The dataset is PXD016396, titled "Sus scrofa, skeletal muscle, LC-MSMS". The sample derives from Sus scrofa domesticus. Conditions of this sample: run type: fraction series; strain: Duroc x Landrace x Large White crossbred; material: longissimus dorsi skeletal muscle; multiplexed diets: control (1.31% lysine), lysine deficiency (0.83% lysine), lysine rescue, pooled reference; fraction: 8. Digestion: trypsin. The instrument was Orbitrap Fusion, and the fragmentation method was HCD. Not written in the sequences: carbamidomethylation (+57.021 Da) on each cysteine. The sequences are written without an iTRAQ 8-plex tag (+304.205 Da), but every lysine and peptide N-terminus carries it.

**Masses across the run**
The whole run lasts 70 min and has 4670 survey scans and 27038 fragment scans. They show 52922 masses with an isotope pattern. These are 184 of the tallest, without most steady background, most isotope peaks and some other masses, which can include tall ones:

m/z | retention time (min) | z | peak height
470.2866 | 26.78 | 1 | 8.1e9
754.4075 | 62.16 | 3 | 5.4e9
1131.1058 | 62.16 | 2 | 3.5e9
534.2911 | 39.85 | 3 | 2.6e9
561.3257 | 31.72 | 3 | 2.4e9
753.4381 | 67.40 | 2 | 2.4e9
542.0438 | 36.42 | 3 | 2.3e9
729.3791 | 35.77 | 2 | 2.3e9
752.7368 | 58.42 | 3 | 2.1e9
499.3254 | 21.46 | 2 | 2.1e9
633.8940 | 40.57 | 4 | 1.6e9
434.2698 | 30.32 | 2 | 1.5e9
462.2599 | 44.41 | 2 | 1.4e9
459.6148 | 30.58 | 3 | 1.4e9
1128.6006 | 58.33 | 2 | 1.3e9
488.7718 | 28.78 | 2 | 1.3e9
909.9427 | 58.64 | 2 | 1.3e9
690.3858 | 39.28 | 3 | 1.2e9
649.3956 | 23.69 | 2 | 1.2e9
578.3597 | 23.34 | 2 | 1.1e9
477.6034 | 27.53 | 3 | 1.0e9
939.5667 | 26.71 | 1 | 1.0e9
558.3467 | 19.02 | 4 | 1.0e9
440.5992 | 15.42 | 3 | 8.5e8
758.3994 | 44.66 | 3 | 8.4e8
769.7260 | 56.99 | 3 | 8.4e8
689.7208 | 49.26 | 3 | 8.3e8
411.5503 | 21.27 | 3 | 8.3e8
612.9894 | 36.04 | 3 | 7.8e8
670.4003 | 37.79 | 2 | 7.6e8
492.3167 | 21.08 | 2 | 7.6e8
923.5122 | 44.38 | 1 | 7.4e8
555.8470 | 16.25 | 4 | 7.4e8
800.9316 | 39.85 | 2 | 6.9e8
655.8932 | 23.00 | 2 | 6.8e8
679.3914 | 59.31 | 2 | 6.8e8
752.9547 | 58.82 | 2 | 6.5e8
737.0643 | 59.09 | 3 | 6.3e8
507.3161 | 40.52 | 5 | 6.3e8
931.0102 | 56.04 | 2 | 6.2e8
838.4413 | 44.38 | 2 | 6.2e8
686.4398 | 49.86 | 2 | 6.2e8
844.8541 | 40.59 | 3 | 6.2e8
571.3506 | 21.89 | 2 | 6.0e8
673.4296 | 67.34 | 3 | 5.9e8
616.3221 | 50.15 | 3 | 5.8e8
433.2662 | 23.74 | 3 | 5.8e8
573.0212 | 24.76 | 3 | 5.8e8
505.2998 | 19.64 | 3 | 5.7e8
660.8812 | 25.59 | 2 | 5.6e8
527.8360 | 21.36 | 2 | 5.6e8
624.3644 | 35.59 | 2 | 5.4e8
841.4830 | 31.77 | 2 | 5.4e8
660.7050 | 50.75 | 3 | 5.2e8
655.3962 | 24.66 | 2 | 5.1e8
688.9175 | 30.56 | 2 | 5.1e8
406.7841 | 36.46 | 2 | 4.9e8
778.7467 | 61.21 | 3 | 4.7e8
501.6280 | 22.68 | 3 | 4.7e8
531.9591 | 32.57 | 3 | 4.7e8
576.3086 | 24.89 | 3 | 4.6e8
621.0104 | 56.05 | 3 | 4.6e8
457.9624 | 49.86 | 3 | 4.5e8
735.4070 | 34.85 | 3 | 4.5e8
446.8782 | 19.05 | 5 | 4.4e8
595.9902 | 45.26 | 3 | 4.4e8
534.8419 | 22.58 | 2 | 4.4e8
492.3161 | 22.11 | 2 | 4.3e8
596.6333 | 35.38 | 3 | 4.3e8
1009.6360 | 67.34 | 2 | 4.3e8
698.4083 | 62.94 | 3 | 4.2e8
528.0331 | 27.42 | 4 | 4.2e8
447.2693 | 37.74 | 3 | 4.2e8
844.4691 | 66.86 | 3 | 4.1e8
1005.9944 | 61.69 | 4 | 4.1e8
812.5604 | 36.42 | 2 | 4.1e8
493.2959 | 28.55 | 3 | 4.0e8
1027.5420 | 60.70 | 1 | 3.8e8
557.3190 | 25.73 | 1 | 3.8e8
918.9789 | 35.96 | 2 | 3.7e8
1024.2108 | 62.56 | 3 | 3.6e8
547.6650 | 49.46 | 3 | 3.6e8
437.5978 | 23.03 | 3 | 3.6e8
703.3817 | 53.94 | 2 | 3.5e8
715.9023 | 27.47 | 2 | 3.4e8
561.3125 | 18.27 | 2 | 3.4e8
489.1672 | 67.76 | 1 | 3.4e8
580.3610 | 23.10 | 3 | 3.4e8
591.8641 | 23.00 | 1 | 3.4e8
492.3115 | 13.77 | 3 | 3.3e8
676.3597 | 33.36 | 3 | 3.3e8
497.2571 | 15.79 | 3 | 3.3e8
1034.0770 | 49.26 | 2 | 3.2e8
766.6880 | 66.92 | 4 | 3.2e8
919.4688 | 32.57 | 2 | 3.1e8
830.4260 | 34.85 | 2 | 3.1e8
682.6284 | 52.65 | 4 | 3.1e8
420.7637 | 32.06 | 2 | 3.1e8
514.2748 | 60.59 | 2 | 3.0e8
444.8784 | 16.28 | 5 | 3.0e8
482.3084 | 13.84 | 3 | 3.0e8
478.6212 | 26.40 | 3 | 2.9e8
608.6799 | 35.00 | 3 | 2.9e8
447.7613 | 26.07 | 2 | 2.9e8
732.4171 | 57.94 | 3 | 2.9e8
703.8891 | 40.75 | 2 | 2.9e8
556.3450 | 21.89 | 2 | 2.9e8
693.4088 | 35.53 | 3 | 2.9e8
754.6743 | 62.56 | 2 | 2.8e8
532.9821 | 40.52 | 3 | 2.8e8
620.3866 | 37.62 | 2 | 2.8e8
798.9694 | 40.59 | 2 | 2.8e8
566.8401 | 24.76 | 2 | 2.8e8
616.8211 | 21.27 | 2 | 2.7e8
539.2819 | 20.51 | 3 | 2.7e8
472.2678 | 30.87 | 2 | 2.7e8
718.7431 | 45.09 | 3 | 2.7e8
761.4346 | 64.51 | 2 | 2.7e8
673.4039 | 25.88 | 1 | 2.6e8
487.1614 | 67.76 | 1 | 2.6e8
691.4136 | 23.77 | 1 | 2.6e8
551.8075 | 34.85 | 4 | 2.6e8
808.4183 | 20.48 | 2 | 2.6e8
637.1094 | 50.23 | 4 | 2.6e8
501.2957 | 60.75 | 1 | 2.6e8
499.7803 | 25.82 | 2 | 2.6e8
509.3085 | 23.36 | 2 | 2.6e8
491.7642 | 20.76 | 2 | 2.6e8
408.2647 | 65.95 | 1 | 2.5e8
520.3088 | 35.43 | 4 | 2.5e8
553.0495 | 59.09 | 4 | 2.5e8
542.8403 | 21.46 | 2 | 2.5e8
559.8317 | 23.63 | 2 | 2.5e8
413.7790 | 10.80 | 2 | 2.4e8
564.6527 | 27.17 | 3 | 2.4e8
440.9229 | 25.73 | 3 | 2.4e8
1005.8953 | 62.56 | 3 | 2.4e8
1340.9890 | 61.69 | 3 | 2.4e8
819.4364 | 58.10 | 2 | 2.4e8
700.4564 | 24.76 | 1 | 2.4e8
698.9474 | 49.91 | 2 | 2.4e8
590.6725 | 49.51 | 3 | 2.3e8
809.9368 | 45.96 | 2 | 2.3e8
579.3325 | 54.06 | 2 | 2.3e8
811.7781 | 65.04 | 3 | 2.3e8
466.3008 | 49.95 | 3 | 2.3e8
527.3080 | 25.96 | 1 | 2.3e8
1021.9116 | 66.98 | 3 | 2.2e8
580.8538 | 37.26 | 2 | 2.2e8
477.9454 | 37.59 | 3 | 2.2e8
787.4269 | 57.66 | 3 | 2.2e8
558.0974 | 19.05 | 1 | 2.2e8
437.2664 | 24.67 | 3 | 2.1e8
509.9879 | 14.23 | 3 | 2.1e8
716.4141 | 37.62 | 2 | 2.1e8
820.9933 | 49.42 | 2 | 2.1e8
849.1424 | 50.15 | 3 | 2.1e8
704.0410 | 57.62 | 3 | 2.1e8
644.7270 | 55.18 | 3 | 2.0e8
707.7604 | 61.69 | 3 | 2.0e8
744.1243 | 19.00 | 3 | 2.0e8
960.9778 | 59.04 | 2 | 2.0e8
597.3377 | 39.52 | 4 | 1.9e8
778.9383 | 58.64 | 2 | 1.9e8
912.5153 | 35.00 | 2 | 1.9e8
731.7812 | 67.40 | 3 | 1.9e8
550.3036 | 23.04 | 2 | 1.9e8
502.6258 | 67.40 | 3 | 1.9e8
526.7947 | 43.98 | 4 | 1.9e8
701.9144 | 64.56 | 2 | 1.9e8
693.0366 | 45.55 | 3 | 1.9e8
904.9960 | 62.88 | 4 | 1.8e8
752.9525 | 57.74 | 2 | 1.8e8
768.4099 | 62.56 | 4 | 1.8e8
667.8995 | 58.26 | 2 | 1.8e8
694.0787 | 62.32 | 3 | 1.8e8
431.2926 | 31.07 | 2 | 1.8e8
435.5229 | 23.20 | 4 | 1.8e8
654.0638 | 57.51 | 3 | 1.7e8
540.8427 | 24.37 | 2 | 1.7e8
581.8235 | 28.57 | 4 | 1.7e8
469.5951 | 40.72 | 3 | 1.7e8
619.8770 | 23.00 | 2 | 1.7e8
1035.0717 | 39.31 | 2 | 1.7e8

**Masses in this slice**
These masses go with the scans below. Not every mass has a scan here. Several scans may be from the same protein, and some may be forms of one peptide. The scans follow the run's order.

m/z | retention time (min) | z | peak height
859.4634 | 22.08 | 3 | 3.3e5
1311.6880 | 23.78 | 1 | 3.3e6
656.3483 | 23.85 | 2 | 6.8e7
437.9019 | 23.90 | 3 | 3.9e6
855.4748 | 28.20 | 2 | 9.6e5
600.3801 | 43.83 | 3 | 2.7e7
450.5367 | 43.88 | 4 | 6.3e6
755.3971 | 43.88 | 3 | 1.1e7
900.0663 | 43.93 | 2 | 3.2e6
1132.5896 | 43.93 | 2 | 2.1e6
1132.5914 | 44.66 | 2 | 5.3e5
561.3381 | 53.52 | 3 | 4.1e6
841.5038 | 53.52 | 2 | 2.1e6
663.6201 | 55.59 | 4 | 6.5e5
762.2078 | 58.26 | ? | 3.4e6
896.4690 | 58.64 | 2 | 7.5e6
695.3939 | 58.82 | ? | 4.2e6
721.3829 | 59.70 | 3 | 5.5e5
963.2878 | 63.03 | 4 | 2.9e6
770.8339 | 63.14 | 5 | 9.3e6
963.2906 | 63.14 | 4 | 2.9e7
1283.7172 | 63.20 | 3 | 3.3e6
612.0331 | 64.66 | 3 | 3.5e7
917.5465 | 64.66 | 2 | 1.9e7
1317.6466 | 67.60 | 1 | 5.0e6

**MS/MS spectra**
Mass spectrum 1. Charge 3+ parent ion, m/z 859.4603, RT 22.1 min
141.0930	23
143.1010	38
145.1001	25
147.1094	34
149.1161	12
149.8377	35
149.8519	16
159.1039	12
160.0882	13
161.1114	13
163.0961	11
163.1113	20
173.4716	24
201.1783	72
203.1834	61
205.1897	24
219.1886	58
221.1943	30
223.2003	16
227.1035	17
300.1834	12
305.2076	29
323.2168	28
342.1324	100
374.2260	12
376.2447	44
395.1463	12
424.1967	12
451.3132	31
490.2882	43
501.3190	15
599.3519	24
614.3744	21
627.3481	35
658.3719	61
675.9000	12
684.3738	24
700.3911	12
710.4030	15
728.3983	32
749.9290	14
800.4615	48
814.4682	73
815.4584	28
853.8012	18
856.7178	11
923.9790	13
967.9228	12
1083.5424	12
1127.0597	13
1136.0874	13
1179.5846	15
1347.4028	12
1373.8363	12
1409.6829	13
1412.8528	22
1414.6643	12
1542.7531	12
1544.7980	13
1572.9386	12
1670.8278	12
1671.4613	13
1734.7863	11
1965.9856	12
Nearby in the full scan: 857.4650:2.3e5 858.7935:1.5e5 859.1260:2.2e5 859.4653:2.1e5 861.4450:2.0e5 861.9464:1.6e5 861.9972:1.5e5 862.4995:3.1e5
Candidate: ANHTPESCPETKYK selected as M+2 (99%)
Fragment assignments: y1 = 451.3132 | y2 = 614.3744 | y6 = 1373.8363 | y10++ = 923.9790 | b1 = 376.2447 | b2 = 490.2882 | b3 = 627.3481 | b4 = 728.3983 | a3 = 599.3519 | cleaved tag = 305.2076

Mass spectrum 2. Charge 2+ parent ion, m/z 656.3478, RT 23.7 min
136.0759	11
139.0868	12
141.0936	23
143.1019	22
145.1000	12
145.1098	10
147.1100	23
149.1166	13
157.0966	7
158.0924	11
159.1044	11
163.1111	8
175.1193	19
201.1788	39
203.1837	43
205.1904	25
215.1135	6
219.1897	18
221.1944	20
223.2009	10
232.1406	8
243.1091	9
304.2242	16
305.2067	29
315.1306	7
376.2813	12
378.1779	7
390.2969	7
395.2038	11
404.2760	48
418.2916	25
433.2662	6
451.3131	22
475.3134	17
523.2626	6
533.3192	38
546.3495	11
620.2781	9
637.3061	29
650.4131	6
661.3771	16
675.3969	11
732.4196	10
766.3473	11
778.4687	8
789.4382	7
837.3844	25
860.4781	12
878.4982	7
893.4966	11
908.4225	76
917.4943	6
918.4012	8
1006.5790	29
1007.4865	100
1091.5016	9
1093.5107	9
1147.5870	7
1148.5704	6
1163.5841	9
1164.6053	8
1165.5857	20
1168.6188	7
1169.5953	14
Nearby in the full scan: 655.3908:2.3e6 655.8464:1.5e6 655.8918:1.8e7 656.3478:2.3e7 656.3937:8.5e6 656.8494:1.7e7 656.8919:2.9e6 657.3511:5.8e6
Candidate: VAAENQYGR (99%)
Fragment assignments: y1 = 175.1193 | y2 = 232.1406 | y3 = 395.2038 | y4 = 523.2626 | y5 = 637.3061 | y6 = 766.3473 | y7 = 837.3844 | y8 = 908.4225 | b1 = 404.2760 | b2 = 475.3134 | b3 = 546.3495 | b4 = 675.3969 | b5 = 789.4382 | b6 = 917.4943 | y1-NH3 = 158.0924 | y2-NH3 = 215.1135 | y3-NH3 = 378.1779 | y5-NH3 = 620.2781 | a1 = 376.2813 | internal AEN = 315.1306 | imm. Y = 136.0759

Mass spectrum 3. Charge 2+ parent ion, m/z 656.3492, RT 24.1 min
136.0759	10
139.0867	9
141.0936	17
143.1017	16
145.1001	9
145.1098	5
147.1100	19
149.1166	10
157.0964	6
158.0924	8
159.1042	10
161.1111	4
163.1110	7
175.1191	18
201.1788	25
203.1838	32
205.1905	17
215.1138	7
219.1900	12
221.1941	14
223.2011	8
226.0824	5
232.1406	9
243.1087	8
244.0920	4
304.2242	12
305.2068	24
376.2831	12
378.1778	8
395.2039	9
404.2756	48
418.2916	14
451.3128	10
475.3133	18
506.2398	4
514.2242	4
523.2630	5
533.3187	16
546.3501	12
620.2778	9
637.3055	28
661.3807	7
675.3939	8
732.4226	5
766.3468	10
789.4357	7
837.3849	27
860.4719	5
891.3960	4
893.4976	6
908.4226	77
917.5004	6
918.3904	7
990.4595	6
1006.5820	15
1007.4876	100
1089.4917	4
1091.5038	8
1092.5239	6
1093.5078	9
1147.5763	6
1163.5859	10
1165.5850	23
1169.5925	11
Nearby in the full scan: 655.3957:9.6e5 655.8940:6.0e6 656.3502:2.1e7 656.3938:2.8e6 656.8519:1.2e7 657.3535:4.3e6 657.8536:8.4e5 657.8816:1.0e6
Same precursor as scan 2 and at about the same time. Recurring here: scan 2's y1, y2, y3, y4, y5, y6, y7 and y8.
Candidate: VAAENQYGR (99%)
Fragment assignments: y1 = 175.1191 | y2 = 232.1406 | y3 = 395.2039 | y4 = 523.2630 | y5 = 637.3055 | y6 = 766.3468 | y7 = 837.3849 | y8 = 908.4226 | b2 = 475.3133 | b3 = 546.3501 | b4 = 675.3939 | b5 = 789.4357 | b6 = 917.5004 | y1-NH3 = 158.0924 | y2-NH3 = 215.1138 | y3-NH3 = 378.1778 | y4-NH3 = 506.2398 | y5-NH3 = 620.2778 | y8-NH3 = 891.3960 | a1 = 376.2831 | imm. Y = 136.0759

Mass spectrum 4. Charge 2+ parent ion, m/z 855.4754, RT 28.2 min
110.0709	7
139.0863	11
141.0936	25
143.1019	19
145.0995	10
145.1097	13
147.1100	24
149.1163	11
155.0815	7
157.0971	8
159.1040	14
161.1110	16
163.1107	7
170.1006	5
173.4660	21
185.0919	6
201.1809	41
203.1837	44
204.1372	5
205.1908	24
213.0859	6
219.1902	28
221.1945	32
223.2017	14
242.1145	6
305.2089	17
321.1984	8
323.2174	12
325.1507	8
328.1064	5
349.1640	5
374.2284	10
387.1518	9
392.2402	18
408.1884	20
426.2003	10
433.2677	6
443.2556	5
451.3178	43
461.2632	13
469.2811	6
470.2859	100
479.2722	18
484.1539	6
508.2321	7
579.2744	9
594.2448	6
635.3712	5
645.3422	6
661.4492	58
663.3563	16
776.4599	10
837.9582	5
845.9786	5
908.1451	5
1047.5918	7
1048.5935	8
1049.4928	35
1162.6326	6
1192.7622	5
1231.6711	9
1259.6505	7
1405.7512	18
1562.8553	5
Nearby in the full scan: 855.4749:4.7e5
Candidate: SSPSPSSDPIK (99%)
Fragment assignments: y1 = 451.3178 | y3 = 661.4492 | y7 = 1047.5918 | y9 = 1231.6711 | b1 = 392.2402 | b2 = 479.2722 | b4 = 663.3563 | b8 = 1049.4928 | b2-H2O = 461.2632 | b4-H2O = 645.3422 | cleaved tag = 305.2089 | y7 13C = 1048.5935

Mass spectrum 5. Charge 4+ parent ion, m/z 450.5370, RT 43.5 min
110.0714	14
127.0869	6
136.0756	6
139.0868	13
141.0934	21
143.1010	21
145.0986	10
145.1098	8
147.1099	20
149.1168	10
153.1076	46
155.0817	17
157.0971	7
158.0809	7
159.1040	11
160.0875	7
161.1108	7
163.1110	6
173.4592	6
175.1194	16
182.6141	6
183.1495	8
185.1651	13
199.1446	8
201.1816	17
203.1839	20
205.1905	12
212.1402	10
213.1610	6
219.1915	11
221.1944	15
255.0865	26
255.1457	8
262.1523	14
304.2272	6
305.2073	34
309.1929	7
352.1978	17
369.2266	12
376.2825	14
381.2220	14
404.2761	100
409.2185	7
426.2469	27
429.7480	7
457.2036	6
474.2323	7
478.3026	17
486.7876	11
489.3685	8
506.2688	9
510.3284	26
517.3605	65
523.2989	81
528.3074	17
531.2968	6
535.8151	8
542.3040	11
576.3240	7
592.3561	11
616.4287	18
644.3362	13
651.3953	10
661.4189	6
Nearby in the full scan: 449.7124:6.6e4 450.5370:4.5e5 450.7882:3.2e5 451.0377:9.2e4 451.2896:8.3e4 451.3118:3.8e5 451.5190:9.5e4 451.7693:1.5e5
Candidate: VLVLDKPGPPR (99%)
Fragment assignments: y1 = 175.1194 | y3 = 369.2266 | y4 = 426.2469 | y5 = 523.2989 | y5++ = 262.1523 | y6++ = 478.3026 | y7++ = 535.8151 | y8++ = 592.3561 | b1 = 404.2761 | b2 = 517.3605 | b3 = 616.4287 | y2-NH3 = 255.1457 | y3-NH3 = 352.1978 | y4-NH3 = 409.2185 | y5-NH3 = 506.2688 | a1 = 376.2825 | a2 = 489.3685 | internal PG-CO = 127.0869 | internal PG = 155.0817 | internal LV-CO = 185.1651 | internal LV = 213.1610 | internal LDK = 661.4189

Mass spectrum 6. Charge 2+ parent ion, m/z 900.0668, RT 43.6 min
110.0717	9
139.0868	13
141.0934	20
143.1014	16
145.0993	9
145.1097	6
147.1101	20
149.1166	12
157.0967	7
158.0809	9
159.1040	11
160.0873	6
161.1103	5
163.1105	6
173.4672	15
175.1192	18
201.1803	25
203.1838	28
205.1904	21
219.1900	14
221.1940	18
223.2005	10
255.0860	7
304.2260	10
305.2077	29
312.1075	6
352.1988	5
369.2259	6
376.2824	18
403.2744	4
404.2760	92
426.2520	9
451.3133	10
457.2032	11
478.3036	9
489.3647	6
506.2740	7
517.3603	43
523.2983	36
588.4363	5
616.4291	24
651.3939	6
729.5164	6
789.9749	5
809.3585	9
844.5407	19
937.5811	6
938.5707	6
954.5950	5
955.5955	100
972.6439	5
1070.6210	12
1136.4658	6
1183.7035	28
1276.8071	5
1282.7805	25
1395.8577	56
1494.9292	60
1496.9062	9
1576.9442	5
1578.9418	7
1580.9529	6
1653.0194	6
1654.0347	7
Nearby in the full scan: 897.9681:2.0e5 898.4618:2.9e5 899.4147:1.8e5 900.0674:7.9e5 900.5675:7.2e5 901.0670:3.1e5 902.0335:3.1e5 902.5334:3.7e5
Same neutral mass as scan 5, at another charge and at about the same time. Shared peaks include that scan's b1, b2, b3, y1, y3, y4, y5 and y6++.
Candidate: VLVLDKPGPPR (99%)
Fragment assignments: y1 = 175.1192 | y3 = 369.2259 | y4 = 426.2520 | y5 = 523.2983 | y6 = 955.5955 | y6++ = 478.3036 | y7 = 1070.6210 | y8 = 1183.7035 | y9 = 1282.7805 | y10 = 1395.8577 | b1 = 404.2760 | b2 = 517.3603 | b3 = 616.4291 | b4 = 729.5164 | b5 = 844.5407 | y3-NH3 = 352.1988 | y5-NH3 = 506.2740 | y6-NH3 = 938.5707 | a1 = 376.2824 | a2 = 489.3647 | a3 = 588.4363

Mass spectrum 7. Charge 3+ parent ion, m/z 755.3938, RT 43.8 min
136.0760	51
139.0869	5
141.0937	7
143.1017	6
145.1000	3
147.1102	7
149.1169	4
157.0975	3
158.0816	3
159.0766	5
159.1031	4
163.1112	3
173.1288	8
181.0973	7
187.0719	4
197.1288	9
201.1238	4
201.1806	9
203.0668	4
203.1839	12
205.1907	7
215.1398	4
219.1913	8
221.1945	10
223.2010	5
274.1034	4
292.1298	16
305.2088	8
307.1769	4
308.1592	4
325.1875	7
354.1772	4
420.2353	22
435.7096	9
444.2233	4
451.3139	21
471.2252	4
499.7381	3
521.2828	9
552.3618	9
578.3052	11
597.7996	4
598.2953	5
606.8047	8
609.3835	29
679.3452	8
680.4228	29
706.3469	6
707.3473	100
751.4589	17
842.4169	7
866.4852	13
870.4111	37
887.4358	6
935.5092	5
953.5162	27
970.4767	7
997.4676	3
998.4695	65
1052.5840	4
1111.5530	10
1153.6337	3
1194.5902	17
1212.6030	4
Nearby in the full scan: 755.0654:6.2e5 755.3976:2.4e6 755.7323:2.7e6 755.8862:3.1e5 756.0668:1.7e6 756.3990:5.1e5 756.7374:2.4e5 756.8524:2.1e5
Candidate: DTGEYQITVSN[Deamidated]AAGTK (99%)
Fragment assignments: y1 = 451.3139 | y2 = 552.3618 | y3 = 609.3835 | y4 = 680.4228 | y5 = 751.4589 | y6 = 866.4852 | y7 = 953.5162 | y8 = 1052.5840 | y9 = 1153.6337 | b1 = 420.2353 | b2 = 521.2828 | b3 = 578.3052 | b4 = 707.3473 | b5 = 870.4111 | b6 = 998.4695 | b7 = 1111.5530 | b8 = 1212.6030 | y7-H2O = 935.5092 | b8-H2O = 1194.5902 | a5 = 842.4169 | a6 = 970.4767 | internal TG = 159.0766 | internal TV-CO = 173.1288 | internal GE = 187.0719 | internal IT-H2O = 197.1288 | internal TV = 201.1238 | internal SN[Deamidated] = 203.0668 | internal IT = 215.1398 | internal SN[Deamidated]A = 274.1034 | internal YQ = 292.1298 | imm. Y = 136.0760 | cleaved tag = 305.2088

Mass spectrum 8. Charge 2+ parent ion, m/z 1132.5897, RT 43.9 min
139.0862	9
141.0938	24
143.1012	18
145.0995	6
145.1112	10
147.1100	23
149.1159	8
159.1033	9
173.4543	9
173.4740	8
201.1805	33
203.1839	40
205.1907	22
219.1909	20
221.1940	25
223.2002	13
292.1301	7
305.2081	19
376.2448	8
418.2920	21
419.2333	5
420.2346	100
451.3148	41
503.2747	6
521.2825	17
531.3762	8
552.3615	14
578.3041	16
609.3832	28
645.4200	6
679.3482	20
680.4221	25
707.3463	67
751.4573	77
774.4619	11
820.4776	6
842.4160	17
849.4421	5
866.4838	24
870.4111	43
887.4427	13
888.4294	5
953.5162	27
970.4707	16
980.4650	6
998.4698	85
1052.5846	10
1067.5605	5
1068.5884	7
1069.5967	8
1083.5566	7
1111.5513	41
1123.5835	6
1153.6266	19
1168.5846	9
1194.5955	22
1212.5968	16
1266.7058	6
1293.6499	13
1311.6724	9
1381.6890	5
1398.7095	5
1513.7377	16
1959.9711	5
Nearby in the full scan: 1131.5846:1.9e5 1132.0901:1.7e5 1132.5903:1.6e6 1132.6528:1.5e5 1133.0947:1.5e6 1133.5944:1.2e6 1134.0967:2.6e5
The same neutral mass as scan 7, at another charge and at about the same time. Recurring here: scan 7's y2, y3, y4, y5, y6, y7, y8 and y9.
Candidate: DTGEYQITVSN[Deamidated]AAGTK (99%)
Fragment assignments: y1 = 451.3148 | y2 = 552.3615 | y3 = 609.3832 | y4 = 680.4221 | y5 = 751.4573 | y6 = 866.4838 | y7 = 953.5162 | y8 = 1052.5846 | y9 = 1153.6266 | y10 = 1266.7058 | b1 = 420.2346 | b2 = 521.2825 | b3 = 578.3041 | b4 = 707.3463 | b5 = 870.4111 | b6 = 998.4698 | b7 = 1111.5513 | b8 = 1212.5968 | b9 = 1311.6724 | b10 = 1398.7095 | b11 = 1513.7377 | b2-H2O = 503.2747 | b6-H2O = 980.4650 | b8-H2O = 1194.5955 | b9-H2O = 1293.6499 | b10-NH3 = 1381.6890 | a4 = 679.3482 | a5 = 842.4160 | a6 = 970.4707 | a7 = 1083.5566 | precursor-H2O++ = 1123.5835 | internal YQ = 292.1301 | cleaved tag = 305.2081

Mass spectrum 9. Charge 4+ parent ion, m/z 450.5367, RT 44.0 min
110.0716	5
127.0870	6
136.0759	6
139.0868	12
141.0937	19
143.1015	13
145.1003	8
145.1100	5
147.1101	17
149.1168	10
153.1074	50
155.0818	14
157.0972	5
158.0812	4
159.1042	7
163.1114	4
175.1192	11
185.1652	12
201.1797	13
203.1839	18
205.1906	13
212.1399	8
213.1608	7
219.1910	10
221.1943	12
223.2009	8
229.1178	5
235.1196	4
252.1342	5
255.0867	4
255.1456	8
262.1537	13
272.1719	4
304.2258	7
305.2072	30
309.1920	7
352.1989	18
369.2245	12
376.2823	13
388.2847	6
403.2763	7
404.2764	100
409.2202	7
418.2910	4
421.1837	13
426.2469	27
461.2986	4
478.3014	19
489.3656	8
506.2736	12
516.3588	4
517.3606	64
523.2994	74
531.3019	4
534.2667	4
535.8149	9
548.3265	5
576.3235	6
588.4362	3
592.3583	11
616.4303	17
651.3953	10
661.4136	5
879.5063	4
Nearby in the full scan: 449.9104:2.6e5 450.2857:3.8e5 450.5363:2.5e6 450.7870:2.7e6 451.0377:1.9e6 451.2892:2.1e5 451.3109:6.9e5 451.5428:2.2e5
The same precursor as scan 5. Shared peaks include that scan's y1, y3, y4, y5, y5++, y6++, y7++ and y8++.
Candidate: VLVLDKPGPPR (99%)
Fragment assignments: y1 = 175.1192 | y2 = 272.1719 | y3 = 369.2245 | y4 = 426.2469 | y5 = 523.2994 | y5++ = 262.1537 | y6++ = 478.3014 | y7++ = 535.8149 | y8++ = 592.3583 | b1 = 404.2764 | b2 = 517.3606 | b3 = 616.4303 | y2-NH3 = 255.1456 | y3-NH3 = 352.1989 | y4-NH3 = 409.2202 | y5-NH3 = 506.2736 | a1 = 376.2823 | a2 = 489.3656 | a3 = 588.4362 | internal PG-CO = 127.0870 | internal PG = 155.0818 | internal LV-CO = 185.1652 | internal LV = 213.1608 | internal LD = 229.1178 | internal PGP = 252.1342 | internal LDK = 661.4136

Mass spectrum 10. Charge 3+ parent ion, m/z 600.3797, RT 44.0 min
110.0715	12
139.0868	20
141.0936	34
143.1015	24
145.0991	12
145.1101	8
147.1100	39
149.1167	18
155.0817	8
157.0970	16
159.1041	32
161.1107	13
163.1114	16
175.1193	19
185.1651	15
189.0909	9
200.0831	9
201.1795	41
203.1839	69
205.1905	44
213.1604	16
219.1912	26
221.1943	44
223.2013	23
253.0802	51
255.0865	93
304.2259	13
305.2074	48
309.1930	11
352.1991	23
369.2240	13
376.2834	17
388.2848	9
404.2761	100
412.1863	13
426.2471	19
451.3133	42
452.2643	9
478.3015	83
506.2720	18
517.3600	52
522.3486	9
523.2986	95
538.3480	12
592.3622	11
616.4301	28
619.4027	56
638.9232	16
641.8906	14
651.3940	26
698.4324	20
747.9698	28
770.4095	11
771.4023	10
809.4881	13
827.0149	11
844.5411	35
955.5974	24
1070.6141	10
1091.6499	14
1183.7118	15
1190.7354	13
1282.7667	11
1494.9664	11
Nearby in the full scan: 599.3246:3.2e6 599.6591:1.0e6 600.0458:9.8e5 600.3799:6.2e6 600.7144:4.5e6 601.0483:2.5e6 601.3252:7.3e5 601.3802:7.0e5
The same neutral mass as scan 9, at another charge and at about the same time. Recurring here: scan 9's b2, b3, y1, y3, y4, y5, y6++ and y8++.
Candidate: VLVLDKPGPPR (99%)
Fragment assignments: y1 = 175.1193 | y3 = 369.2240 | y4 = 426.2471 | y5 = 523.2986 | y6 = 955.5974 | y6++ = 478.3015 | y7 = 1070.6141 | y8 = 1183.7118 | y8++ = 592.3622 | y9 = 1282.7667 | y9++ = 641.8906 | y10++ = 698.4324 | b1 = 404.2761 | b2 = 517.3600 | b3 = 616.4301 | b5 = 844.5411 | b6++ = 638.9232 | y3-NH3 = 352.1991 | y5-NH3 = 506.2720 | a1 = 376.2834

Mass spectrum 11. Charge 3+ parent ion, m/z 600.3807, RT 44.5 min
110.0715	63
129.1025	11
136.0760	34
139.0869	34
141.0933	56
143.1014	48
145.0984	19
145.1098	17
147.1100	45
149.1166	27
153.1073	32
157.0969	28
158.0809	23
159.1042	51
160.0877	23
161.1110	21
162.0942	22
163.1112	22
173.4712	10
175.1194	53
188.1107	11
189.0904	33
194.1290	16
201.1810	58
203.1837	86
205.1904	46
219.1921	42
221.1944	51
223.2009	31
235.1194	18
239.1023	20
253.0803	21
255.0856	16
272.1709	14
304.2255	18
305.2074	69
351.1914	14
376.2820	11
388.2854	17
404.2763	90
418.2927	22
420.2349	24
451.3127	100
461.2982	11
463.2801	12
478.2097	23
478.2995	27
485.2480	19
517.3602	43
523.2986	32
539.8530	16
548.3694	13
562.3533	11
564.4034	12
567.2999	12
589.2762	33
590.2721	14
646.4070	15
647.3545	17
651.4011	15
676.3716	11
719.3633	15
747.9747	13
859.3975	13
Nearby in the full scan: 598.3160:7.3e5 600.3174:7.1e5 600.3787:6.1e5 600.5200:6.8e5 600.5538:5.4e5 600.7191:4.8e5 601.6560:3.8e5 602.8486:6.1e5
The same neutral mass as scan 6, in a different charge state. The peaks in common include scan 6's b1, b2, y1, y5 and y6++.
Candidate: VLVLDKPGPPR (90%)
Fragment assignments: y1 = 175.1194 | y2 = 272.1709 | y5 = 523.2986 | y6++ = 478.2995 | b1 = 404.2763 | b2 = 517.3602 | a1 = 376.2820

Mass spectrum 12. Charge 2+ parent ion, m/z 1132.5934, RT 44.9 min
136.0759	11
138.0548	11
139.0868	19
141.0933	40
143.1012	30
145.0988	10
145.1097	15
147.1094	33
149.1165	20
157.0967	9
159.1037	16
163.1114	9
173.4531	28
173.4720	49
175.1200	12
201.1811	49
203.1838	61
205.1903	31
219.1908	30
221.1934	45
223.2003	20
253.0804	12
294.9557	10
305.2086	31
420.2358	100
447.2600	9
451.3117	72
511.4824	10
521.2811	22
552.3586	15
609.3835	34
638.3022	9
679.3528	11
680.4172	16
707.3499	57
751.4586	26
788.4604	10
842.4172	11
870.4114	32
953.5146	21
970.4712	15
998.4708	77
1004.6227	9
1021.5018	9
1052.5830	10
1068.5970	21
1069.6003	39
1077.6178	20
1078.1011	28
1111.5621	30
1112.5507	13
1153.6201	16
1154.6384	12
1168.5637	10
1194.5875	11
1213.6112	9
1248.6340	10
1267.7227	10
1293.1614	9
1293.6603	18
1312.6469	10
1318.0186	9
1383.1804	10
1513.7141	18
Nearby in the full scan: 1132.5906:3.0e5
The same precursor as scan 8. The peaks in common include scan 8's y1, y2, y3, y4, y5, y7, y8 and y9.
Candidate: DTGEYQITVSN[Deamidated]AAGTK (98%)
Fragment assignments: y1 = 451.3117 | y2 = 552.3586 | y3 = 609.3835 | y4 = 680.4172 | y5 = 751.4586 | y7 = 953.5146 | y8 = 1052.5830 | y9 = 1153.6201 | b1 = 420.2358 | b2 = 521.2811 | b4 = 707.3499 | b5 = 870.4114 | b6 = 998.4708 | b7 = 1111.5621 | b11 = 1513.7141 | b8-H2O = 1194.5875 | b9-H2O = 1293.6603 | a4 = 679.3528 | a5 = 842.4172 | a6 = 970.4712 | imm. Y = 136.0759 | cleaved tag = 305.2086

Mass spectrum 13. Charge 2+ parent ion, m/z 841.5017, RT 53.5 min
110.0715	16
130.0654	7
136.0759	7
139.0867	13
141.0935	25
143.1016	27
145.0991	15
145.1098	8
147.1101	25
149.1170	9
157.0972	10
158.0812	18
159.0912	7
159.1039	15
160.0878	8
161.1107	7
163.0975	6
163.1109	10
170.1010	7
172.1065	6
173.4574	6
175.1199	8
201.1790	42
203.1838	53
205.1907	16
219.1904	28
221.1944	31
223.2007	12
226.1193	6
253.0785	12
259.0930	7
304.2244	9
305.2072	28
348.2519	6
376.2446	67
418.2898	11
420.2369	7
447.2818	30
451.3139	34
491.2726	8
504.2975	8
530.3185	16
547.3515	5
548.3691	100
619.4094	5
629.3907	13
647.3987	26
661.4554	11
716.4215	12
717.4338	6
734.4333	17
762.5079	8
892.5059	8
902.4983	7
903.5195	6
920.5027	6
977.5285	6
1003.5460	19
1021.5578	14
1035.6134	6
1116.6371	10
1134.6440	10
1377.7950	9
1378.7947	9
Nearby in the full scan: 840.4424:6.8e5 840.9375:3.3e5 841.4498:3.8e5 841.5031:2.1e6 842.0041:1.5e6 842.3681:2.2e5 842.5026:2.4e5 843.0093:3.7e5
Candidate: AATVSWTLPK (99%)
Fragment assignments: y1 = 451.3139 | y2 = 548.3691 | y3 = 661.4554 | y4 = 762.5079 | y6 = 1035.6134 | b1 = 376.2446 | b2 = 447.2818 | b4 = 647.3987 | b5 = 734.4333 | b6 = 920.5027 | b7 = 1021.5578 | b8 = 1134.6440 | b3-H2O = 530.3185 | b4-H2O = 629.3907 | b5-H2O = 716.4215 | b6-H2O = 902.4983 | b7-H2O = 1003.5460 | b8-H2O = 1116.6371 | a1 = 348.2519 | a4 = 619.4094 | imm. W = 159.0912

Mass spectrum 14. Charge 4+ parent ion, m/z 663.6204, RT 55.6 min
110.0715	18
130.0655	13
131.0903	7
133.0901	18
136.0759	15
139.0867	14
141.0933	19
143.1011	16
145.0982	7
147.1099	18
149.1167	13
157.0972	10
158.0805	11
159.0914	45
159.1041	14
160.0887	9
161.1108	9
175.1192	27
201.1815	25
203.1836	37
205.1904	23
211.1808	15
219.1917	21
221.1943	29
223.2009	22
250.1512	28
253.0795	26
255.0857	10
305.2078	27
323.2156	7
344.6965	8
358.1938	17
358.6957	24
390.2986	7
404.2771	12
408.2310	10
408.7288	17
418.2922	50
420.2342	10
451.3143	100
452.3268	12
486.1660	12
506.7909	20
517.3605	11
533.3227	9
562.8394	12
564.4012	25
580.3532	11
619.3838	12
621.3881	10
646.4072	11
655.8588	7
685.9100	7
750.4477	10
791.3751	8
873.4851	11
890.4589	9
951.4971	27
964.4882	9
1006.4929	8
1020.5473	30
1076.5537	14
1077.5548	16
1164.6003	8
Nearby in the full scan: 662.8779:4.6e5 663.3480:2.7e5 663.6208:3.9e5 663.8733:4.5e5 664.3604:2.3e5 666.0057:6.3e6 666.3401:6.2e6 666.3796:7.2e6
Candidate: LVEYKEEGTEDWIK (99%)
Fragment assignments: y1 = 451.3143 | y2 = 564.4012 | b1 = 418.2922 | b2 = 517.3605 | b3 = 646.4072 | b5++ = 621.3881 | b6++ = 685.9100 | b11++ = 951.4971 | a1 = 390.2986 | imm. Y = 136.0759 | imm. W = 159.0914

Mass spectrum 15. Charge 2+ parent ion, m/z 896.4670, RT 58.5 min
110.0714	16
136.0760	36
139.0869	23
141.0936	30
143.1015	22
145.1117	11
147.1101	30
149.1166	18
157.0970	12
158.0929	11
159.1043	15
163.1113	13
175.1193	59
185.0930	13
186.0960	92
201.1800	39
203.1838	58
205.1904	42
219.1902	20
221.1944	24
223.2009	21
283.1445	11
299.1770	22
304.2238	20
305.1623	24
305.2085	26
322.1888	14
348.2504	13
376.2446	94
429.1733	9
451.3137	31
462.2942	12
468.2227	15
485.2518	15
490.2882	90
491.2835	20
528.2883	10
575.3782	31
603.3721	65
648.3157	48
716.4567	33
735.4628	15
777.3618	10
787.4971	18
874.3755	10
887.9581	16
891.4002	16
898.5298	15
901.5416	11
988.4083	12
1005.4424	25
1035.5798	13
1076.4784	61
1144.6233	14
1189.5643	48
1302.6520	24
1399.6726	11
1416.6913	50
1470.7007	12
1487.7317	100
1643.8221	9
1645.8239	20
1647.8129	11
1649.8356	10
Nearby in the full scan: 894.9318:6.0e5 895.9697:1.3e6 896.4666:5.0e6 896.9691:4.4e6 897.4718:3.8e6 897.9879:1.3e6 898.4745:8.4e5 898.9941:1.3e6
Candidate: ANLLANNEYYFR (99%)
Fragment assignments: y1 = 175.1193 | y2 = 322.1888 | y3 = 485.2518 | y4 = 648.3157 | y5 = 777.3618 | y6 = 891.4002 | y7 = 1005.4424 | y8 = 1076.4784 | y9 = 1189.5643 | y10 = 1302.6520 | y11 = 1416.6913 | b1 = 376.2446 | b2 = 490.2882 | b3 = 603.3721 | b4 = 716.4567 | b5 = 787.4971 | b6 = 901.5416 | b8 = 1144.6233 | y1-NH3 = 158.0929 | y2-NH3 = 305.1623 | y3-NH3 = 468.2227 | y6-NH3 = 874.3755 | y7-NH3 = 988.4083 | y11-NH3 = 1399.6726 | a1 = 348.2504 | a2 = 462.2942 | a3 = 575.3782 | precursor-NH3++ = 887.9581 | internal ANNE = 429.1733 | imm. Y = 136.0760

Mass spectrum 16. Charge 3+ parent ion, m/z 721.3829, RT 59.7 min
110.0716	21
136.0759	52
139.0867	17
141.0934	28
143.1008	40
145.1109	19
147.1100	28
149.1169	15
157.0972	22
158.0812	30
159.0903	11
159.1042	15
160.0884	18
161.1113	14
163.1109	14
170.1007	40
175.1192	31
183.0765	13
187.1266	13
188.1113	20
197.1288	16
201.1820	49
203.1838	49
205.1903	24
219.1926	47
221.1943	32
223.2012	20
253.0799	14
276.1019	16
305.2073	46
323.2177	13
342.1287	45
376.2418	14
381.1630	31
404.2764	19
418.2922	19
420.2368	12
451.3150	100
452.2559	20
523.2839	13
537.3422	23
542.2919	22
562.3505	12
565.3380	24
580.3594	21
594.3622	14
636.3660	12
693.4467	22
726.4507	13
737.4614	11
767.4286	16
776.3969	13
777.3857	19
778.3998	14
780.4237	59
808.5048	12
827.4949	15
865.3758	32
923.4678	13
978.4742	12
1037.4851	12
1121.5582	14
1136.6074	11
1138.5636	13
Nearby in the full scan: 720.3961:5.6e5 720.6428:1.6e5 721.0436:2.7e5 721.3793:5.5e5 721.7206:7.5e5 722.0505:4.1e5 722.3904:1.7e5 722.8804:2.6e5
Candidate: DDGGSEITNYILEK (45%); else DDGGSEITNYIIEK (45%)
Fragment assignments for the leading candidate: y1 = 451.3150 | y2 = 580.3594 | y3 = 693.4467 | b1 = 420.2368 | b6 = 865.3758 | b7 = 978.4742 | y2-H2O = 562.3505 | imm. Y = 136.0759

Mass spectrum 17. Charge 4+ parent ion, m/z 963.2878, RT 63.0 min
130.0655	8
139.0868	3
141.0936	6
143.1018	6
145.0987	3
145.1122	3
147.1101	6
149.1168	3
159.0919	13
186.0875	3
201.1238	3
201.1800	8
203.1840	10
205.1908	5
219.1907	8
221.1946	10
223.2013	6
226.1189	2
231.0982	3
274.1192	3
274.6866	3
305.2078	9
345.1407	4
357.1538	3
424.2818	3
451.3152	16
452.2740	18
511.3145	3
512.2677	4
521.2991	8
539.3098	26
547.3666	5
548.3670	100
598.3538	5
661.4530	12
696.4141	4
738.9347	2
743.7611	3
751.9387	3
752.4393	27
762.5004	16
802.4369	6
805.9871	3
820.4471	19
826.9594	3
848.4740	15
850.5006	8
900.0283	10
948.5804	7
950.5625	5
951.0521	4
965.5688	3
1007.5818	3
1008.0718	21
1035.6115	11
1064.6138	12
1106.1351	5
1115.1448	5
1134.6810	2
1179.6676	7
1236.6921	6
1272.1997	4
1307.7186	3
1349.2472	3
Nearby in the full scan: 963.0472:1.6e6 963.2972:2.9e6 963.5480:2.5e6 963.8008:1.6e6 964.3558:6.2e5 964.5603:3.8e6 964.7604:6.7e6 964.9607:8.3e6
Candidate: FSPPSPPGKPVVTDITENAATVSWTLPK selected as M+1 (98%)
Fragment assignments: y1 = 451.3152 | y2 = 548.3670 | y2++ = 274.6866 | y3 = 661.4530 | y4 = 762.5004 | y5 = 948.5804 | y6 = 1035.6115 | y7 = 1134.6810 | b1 = 452.2740 | b2 = 539.3098 | b5 = 820.4471 | b9++ = 752.4393 | b11++ = 850.5006 | b12++ = 900.0283 | b13++ = 950.5625 | b14++ = 1008.0718 | b15++ = 1064.6138 | b16++ = 1115.1448 | b17++ = 1179.6676 | b18++ = 1236.6921 | b19++ = 1272.1997 | b20++ = 1307.7186 | b2-H2O = 521.2991 | b5-H2O = 802.4369 | b16-H2O++ = 1106.1351 | b21-H2O++ = 1349.2472 | a1 = 424.2818 | a2 = 511.3145 | internal NA = 186.0875 | internal VT = 201.1238 | internal TE = 231.0982 | internal SW = 274.1192 | internal TEN = 345.1407 | internal PVVTD = 512.2677 | imm. W = 159.0919

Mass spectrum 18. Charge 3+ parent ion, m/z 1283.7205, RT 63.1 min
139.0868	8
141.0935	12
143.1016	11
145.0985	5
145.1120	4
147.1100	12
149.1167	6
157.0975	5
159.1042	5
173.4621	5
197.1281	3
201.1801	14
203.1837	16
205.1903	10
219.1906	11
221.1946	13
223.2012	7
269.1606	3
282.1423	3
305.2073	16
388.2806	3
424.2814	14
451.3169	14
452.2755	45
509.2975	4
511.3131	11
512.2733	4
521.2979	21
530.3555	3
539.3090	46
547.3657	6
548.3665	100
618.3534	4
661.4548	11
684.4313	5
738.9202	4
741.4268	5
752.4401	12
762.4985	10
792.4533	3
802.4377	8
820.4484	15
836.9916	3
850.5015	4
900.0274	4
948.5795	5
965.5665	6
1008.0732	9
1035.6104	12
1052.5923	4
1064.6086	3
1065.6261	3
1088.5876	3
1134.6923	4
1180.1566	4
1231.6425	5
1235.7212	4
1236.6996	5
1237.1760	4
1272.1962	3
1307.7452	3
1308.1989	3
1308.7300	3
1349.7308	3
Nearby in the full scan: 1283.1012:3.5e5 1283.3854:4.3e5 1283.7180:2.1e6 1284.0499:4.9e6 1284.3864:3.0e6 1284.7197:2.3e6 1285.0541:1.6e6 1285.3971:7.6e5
Relative to scan 13, this peptide measures about 2167.15 Da heavier. Shared peaks include that scan's y1, y2, y3, y4 and y6.
Candidate: FSPPSPPGKPVVTDITENAATVSWTLPK (99%)
Fragment assignments: y1 = 451.3169 | y2 = 548.3665 | y3 = 661.4548 | y4 = 762.4985 | y5 = 948.5795 | y6 = 1035.6104 | y7 = 1134.6923 | y8 = 1235.7212 | b1 = 452.2755 | b2 = 539.3090 | b5 = 820.4484 | b9++ = 752.4401 | b11++ = 850.5015 | b12++ = 900.0274 | b14++ = 1008.0732 | b15++ = 1064.6086 | b18++ = 1236.6996 | b19++ = 1272.1962 | y2-H2O = 530.3555 | y6-H2O++ = 509.2975 | b2-H2O = 521.2979 | b3-H2O = 618.3534 | b5-H2O = 802.4377 | b10-NH3++ = 792.4533 | b21-NH3++ = 1349.7308 | a1 = 424.2814 | a2 = 511.3131 | internal PV = 197.1281 | internal SPP = 282.1423 | internal PVVTD = 512.2733 | internal PPGK = 684.4313

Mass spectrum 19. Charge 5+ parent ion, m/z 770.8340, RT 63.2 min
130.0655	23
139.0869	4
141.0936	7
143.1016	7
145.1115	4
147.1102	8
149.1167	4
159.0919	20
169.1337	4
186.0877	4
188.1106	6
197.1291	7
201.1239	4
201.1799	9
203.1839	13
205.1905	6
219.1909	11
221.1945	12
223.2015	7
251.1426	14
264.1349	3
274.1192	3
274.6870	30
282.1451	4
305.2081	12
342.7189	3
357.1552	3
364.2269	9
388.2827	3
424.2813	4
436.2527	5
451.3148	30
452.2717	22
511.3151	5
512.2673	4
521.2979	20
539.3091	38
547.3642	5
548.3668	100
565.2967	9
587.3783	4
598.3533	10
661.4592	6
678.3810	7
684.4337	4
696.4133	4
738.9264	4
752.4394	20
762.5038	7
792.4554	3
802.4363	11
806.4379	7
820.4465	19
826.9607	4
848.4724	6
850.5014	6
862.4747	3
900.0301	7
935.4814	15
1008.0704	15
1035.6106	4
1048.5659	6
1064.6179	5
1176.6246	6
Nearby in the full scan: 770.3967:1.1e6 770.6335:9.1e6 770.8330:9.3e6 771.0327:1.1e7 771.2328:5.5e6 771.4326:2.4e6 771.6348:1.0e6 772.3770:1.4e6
Candidate: FSPPSPPGKPVVTDITENAATVSWTLPK selected as M+1 (80%); else FSPPSPPGKPVVTDITEN[Deamidated]AATVSWTLPK (10%)
Fragment assignments for the leading candidate: y1 = 451.3148 | y2 = 548.3668 | y2++ = 274.6870 | y3 = 661.4592 | y4 = 762.5038 | y6 = 1035.6106 | b2 = 539.3091 | b5 = 820.4465 | b9++ = 752.4394 | b11++ = 850.5014 | b12++ = 900.0301 | b14++ = 1008.0704 | b15++ = 1064.6179 | b2-H2O = 521.2979 | b5-H2O = 802.4363 | b10-NH3++ = 792.4554 | a1 = 424.2813 | a2 = 511.3151 | internal PV-CO = 169.1337 | internal NA = 186.0877 | internal PV = 197.1291 | internal VT = 201.1239 | internal SPP-H2O = 264.1349 | internal SW = 274.1192 | internal SPP = 282.1451 | internal PVVTD = 512.2673 | internal PGK = 587.3783 | internal PPGK = 684.4337 | imm. W = 159.0919

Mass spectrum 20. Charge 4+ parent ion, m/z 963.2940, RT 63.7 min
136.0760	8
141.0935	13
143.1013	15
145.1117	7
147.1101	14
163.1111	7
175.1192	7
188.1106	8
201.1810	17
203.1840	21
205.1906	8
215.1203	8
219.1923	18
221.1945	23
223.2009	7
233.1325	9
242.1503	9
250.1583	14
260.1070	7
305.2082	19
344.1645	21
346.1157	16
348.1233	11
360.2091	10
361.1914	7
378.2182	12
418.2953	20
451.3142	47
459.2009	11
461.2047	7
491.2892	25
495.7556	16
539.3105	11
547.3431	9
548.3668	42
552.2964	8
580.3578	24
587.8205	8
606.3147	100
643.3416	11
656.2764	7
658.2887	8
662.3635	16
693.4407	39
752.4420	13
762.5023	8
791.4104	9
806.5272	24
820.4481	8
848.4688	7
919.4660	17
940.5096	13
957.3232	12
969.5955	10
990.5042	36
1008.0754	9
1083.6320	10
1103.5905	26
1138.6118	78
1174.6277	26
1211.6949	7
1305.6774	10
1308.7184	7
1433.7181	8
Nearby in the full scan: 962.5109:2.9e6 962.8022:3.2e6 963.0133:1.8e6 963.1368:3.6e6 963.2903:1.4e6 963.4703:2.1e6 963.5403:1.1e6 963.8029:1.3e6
Candidate: FSPPSPPGKPVVTDITENAATVSWTLPK selected as M+1 (85%); else FSPPSPPGKPVVTDITEN[Deamidated]AATVSWTLPK (5%)
Fragment assignments for the leading candidate: y1 = 451.3142 | y2 = 548.3668 | y4 = 762.5023 | b2 = 539.3105 | b5 = 820.4481 | b9++ = 752.4420 | b14++ = 1008.0754

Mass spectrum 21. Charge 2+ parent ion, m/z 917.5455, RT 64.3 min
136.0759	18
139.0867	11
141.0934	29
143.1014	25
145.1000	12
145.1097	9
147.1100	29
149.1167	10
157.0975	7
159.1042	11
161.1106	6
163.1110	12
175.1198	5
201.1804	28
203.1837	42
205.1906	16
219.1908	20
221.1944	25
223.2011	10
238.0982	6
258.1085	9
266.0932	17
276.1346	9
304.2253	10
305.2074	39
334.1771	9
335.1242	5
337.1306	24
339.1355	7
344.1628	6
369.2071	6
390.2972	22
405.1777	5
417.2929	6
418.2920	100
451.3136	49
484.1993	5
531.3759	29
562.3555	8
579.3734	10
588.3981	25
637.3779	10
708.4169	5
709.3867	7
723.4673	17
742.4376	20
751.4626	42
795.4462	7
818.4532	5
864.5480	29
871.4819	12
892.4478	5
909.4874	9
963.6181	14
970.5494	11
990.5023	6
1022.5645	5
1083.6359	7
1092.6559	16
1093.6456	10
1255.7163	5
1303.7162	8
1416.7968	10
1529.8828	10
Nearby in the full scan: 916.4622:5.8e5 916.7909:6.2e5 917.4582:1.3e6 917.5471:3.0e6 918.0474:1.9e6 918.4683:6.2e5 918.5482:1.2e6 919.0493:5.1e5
Candidate: ILGYIVEYQK (99%)
Fragment assignments: y1 = 451.3136 | y2 = 579.3734 | y3 = 742.4376 | y4 = 871.4819 | y5 = 970.5494 | y6 = 1083.6359 | y8 = 1303.7162 | y9 = 1416.7968 | b1 = 418.2920 | b2 = 531.3759 | b3 = 588.3981 | b4 = 751.4626 | b5 = 864.5480 | b6 = 963.6181 | b7 = 1092.6559 | b8 = 1255.7163 | y2-NH3 = 562.3555 | a1 = 390.2972 | a4 = 723.4673 | internal LGY = 334.1771 | imm. Y = 136.0759

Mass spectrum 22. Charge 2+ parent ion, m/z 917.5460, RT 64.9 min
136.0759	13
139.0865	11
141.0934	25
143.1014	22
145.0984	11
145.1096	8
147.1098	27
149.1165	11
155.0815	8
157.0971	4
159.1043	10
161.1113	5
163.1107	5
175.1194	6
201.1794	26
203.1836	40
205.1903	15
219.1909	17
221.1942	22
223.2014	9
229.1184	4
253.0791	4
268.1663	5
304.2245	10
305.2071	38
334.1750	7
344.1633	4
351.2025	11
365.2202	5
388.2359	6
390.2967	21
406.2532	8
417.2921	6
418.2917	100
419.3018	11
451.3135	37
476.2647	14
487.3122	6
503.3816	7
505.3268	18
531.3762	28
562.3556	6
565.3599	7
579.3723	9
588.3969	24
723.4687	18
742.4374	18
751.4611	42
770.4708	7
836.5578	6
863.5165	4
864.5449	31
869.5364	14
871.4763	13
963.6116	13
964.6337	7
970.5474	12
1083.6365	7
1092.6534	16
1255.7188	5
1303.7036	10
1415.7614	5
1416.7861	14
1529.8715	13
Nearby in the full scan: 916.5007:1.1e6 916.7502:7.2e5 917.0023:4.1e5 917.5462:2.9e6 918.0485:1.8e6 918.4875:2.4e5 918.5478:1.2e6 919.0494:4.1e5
Same precursor as scan 21. The peaks in common include that scan's y1, y2, y3, y4, y5, y6, y8 and y9.
Candidate: ILGYIVEYQK (99%)
Fragment assignments: y1 = 451.3135 | y2 = 579.3723 | y3 = 742.4374 | y4 = 871.4763 | y5 = 970.5474 | y6 = 1083.6365 | y8 = 1303.7036 | y9 = 1416.7861 | b1 = 418.2917 | b2 = 531.3762 | b3 = 588.3969 | b4 = 751.4611 | b5 = 864.5449 | b6 = 963.6116 | b7 = 1092.6534 | b8 = 1255.7188 | y2-NH3 = 562.3556 | a1 = 390.2967 | a2 = 503.3816 | a4 = 723.4687 | internal VE = 229.1184 | internal LGY = 334.1750 | imm. Y = 136.0759

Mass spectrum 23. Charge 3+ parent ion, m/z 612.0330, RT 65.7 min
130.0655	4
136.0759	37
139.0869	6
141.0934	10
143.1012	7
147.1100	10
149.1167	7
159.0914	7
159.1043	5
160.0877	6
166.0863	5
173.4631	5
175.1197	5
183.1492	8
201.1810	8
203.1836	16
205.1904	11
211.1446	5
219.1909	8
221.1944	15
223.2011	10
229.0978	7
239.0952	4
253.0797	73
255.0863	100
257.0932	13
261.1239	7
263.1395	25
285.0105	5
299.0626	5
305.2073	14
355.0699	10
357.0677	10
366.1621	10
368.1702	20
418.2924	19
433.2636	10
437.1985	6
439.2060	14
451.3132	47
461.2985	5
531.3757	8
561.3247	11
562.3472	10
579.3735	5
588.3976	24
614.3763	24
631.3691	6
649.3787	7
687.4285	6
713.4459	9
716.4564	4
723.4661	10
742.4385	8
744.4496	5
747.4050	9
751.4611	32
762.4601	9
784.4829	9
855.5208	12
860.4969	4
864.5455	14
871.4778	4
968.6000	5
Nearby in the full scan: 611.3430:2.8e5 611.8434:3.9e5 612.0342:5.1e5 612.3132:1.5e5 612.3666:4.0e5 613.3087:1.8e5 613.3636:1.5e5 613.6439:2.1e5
Same neutral mass as scan 22, at another charge. The peaks in common include scan 22's b2, b3, b4, b5, y1, y2, y3 and y4.
Candidate: ILGYIVEYQK (99%)
Fragment assignments: y1 = 451.3132 | y2 = 579.3735 | y3 = 742.4385 | y4 = 871.4778 | b1 = 418.2924 | b2 = 531.3757 | b3 = 588.3976 | b4 = 751.4611 | b5 = 864.5455 | y2-NH3 = 562.3472 | a4 = 723.4661 | imm. Y = 136.0759

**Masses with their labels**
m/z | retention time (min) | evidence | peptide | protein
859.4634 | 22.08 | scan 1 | ANHTPESCPETKYK selected as M+2 | Titin (A0A480SN35)
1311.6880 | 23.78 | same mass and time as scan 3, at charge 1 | VAAENQYGR | Titin (A0A480SN35)
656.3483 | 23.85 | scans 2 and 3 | VAAENQYGR | Titin (A0A480SN35)
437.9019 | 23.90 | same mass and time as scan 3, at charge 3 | VAAENQYGR | Titin (A0A480SN35)
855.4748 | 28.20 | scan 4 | SSPSPSSDPIK | Titin (A0A480SN35)
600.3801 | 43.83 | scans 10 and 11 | VLVLDKPGPPR | Titin (A0A480SN35)
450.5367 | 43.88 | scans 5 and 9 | VLVLDKPGPPR | Titin (A0A480SN35)
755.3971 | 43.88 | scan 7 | DTGEYQITVSN[Deamidated]AAGTK | Titin (A0A480SN35)
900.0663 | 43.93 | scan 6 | VLVLDKPGPPR | Titin (A0A480SN35)
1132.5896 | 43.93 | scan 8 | DTGEYQITVSN[Deamidated]AAGTK | Titin (A0A480SN35)
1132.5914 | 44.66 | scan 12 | DTGEYQITVSN[Deamidated]AAGTK | Titin (A0A480SN35)
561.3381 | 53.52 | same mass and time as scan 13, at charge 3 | AATVSWTLPK | Titin (A0A480SN35)
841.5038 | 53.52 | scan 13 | AATVSWTLPK | Titin (A0A480SN35)
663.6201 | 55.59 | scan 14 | LVEYKEEGTEDWIK | Titin (A0A480SN35)
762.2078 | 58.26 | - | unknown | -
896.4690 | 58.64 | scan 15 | ANLLANNEYYFR | Titin (A0A480SN35)
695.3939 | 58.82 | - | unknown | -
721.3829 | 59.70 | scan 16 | DDGGSEITNYILEK (I or L uncertain) | Titin (A0A480SN35)
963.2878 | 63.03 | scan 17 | FSPPSPPGKPVVTDITENAATVSWTLPK selected as M+1 | Titin (A0A480SN35)
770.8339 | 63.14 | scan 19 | FSPPSPPGKPVVTDITENAATVSWTLPK selected as M+1 (uncertain) | Titin (A0A480SN35)
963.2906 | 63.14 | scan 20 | FSPPSPPGKPVVTDITENAATVSWTLPK selected as M+1 | Titin (A0A480SN35)
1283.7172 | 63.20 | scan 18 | FSPPSPPGKPVVTDITENAATVSWTLPK | Titin (A0A480SN35)
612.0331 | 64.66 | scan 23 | ILGYIVEYQK | Titin (A0A480SN35)
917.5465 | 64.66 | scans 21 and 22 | ILGYIVEYQK | Titin (A0A480SN35)
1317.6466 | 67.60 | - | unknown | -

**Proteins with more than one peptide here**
- Scans 1, 2, 3, 4, 5, 6, 7, 8, 9, 10, 11, 12, 13, 14, 15, 16, 17, 18, 19, 20, 21, 22 and 23: 11 peptides of Titin (A0A480SN35). These scans cover residues 11713-11726, 11919-11928, 11937-11950, 12079-12089, 12158-12166, 12220-12233, 12352-12367, 12476-12503, 12561-12571 and 12837-12848 of its 28113 residues.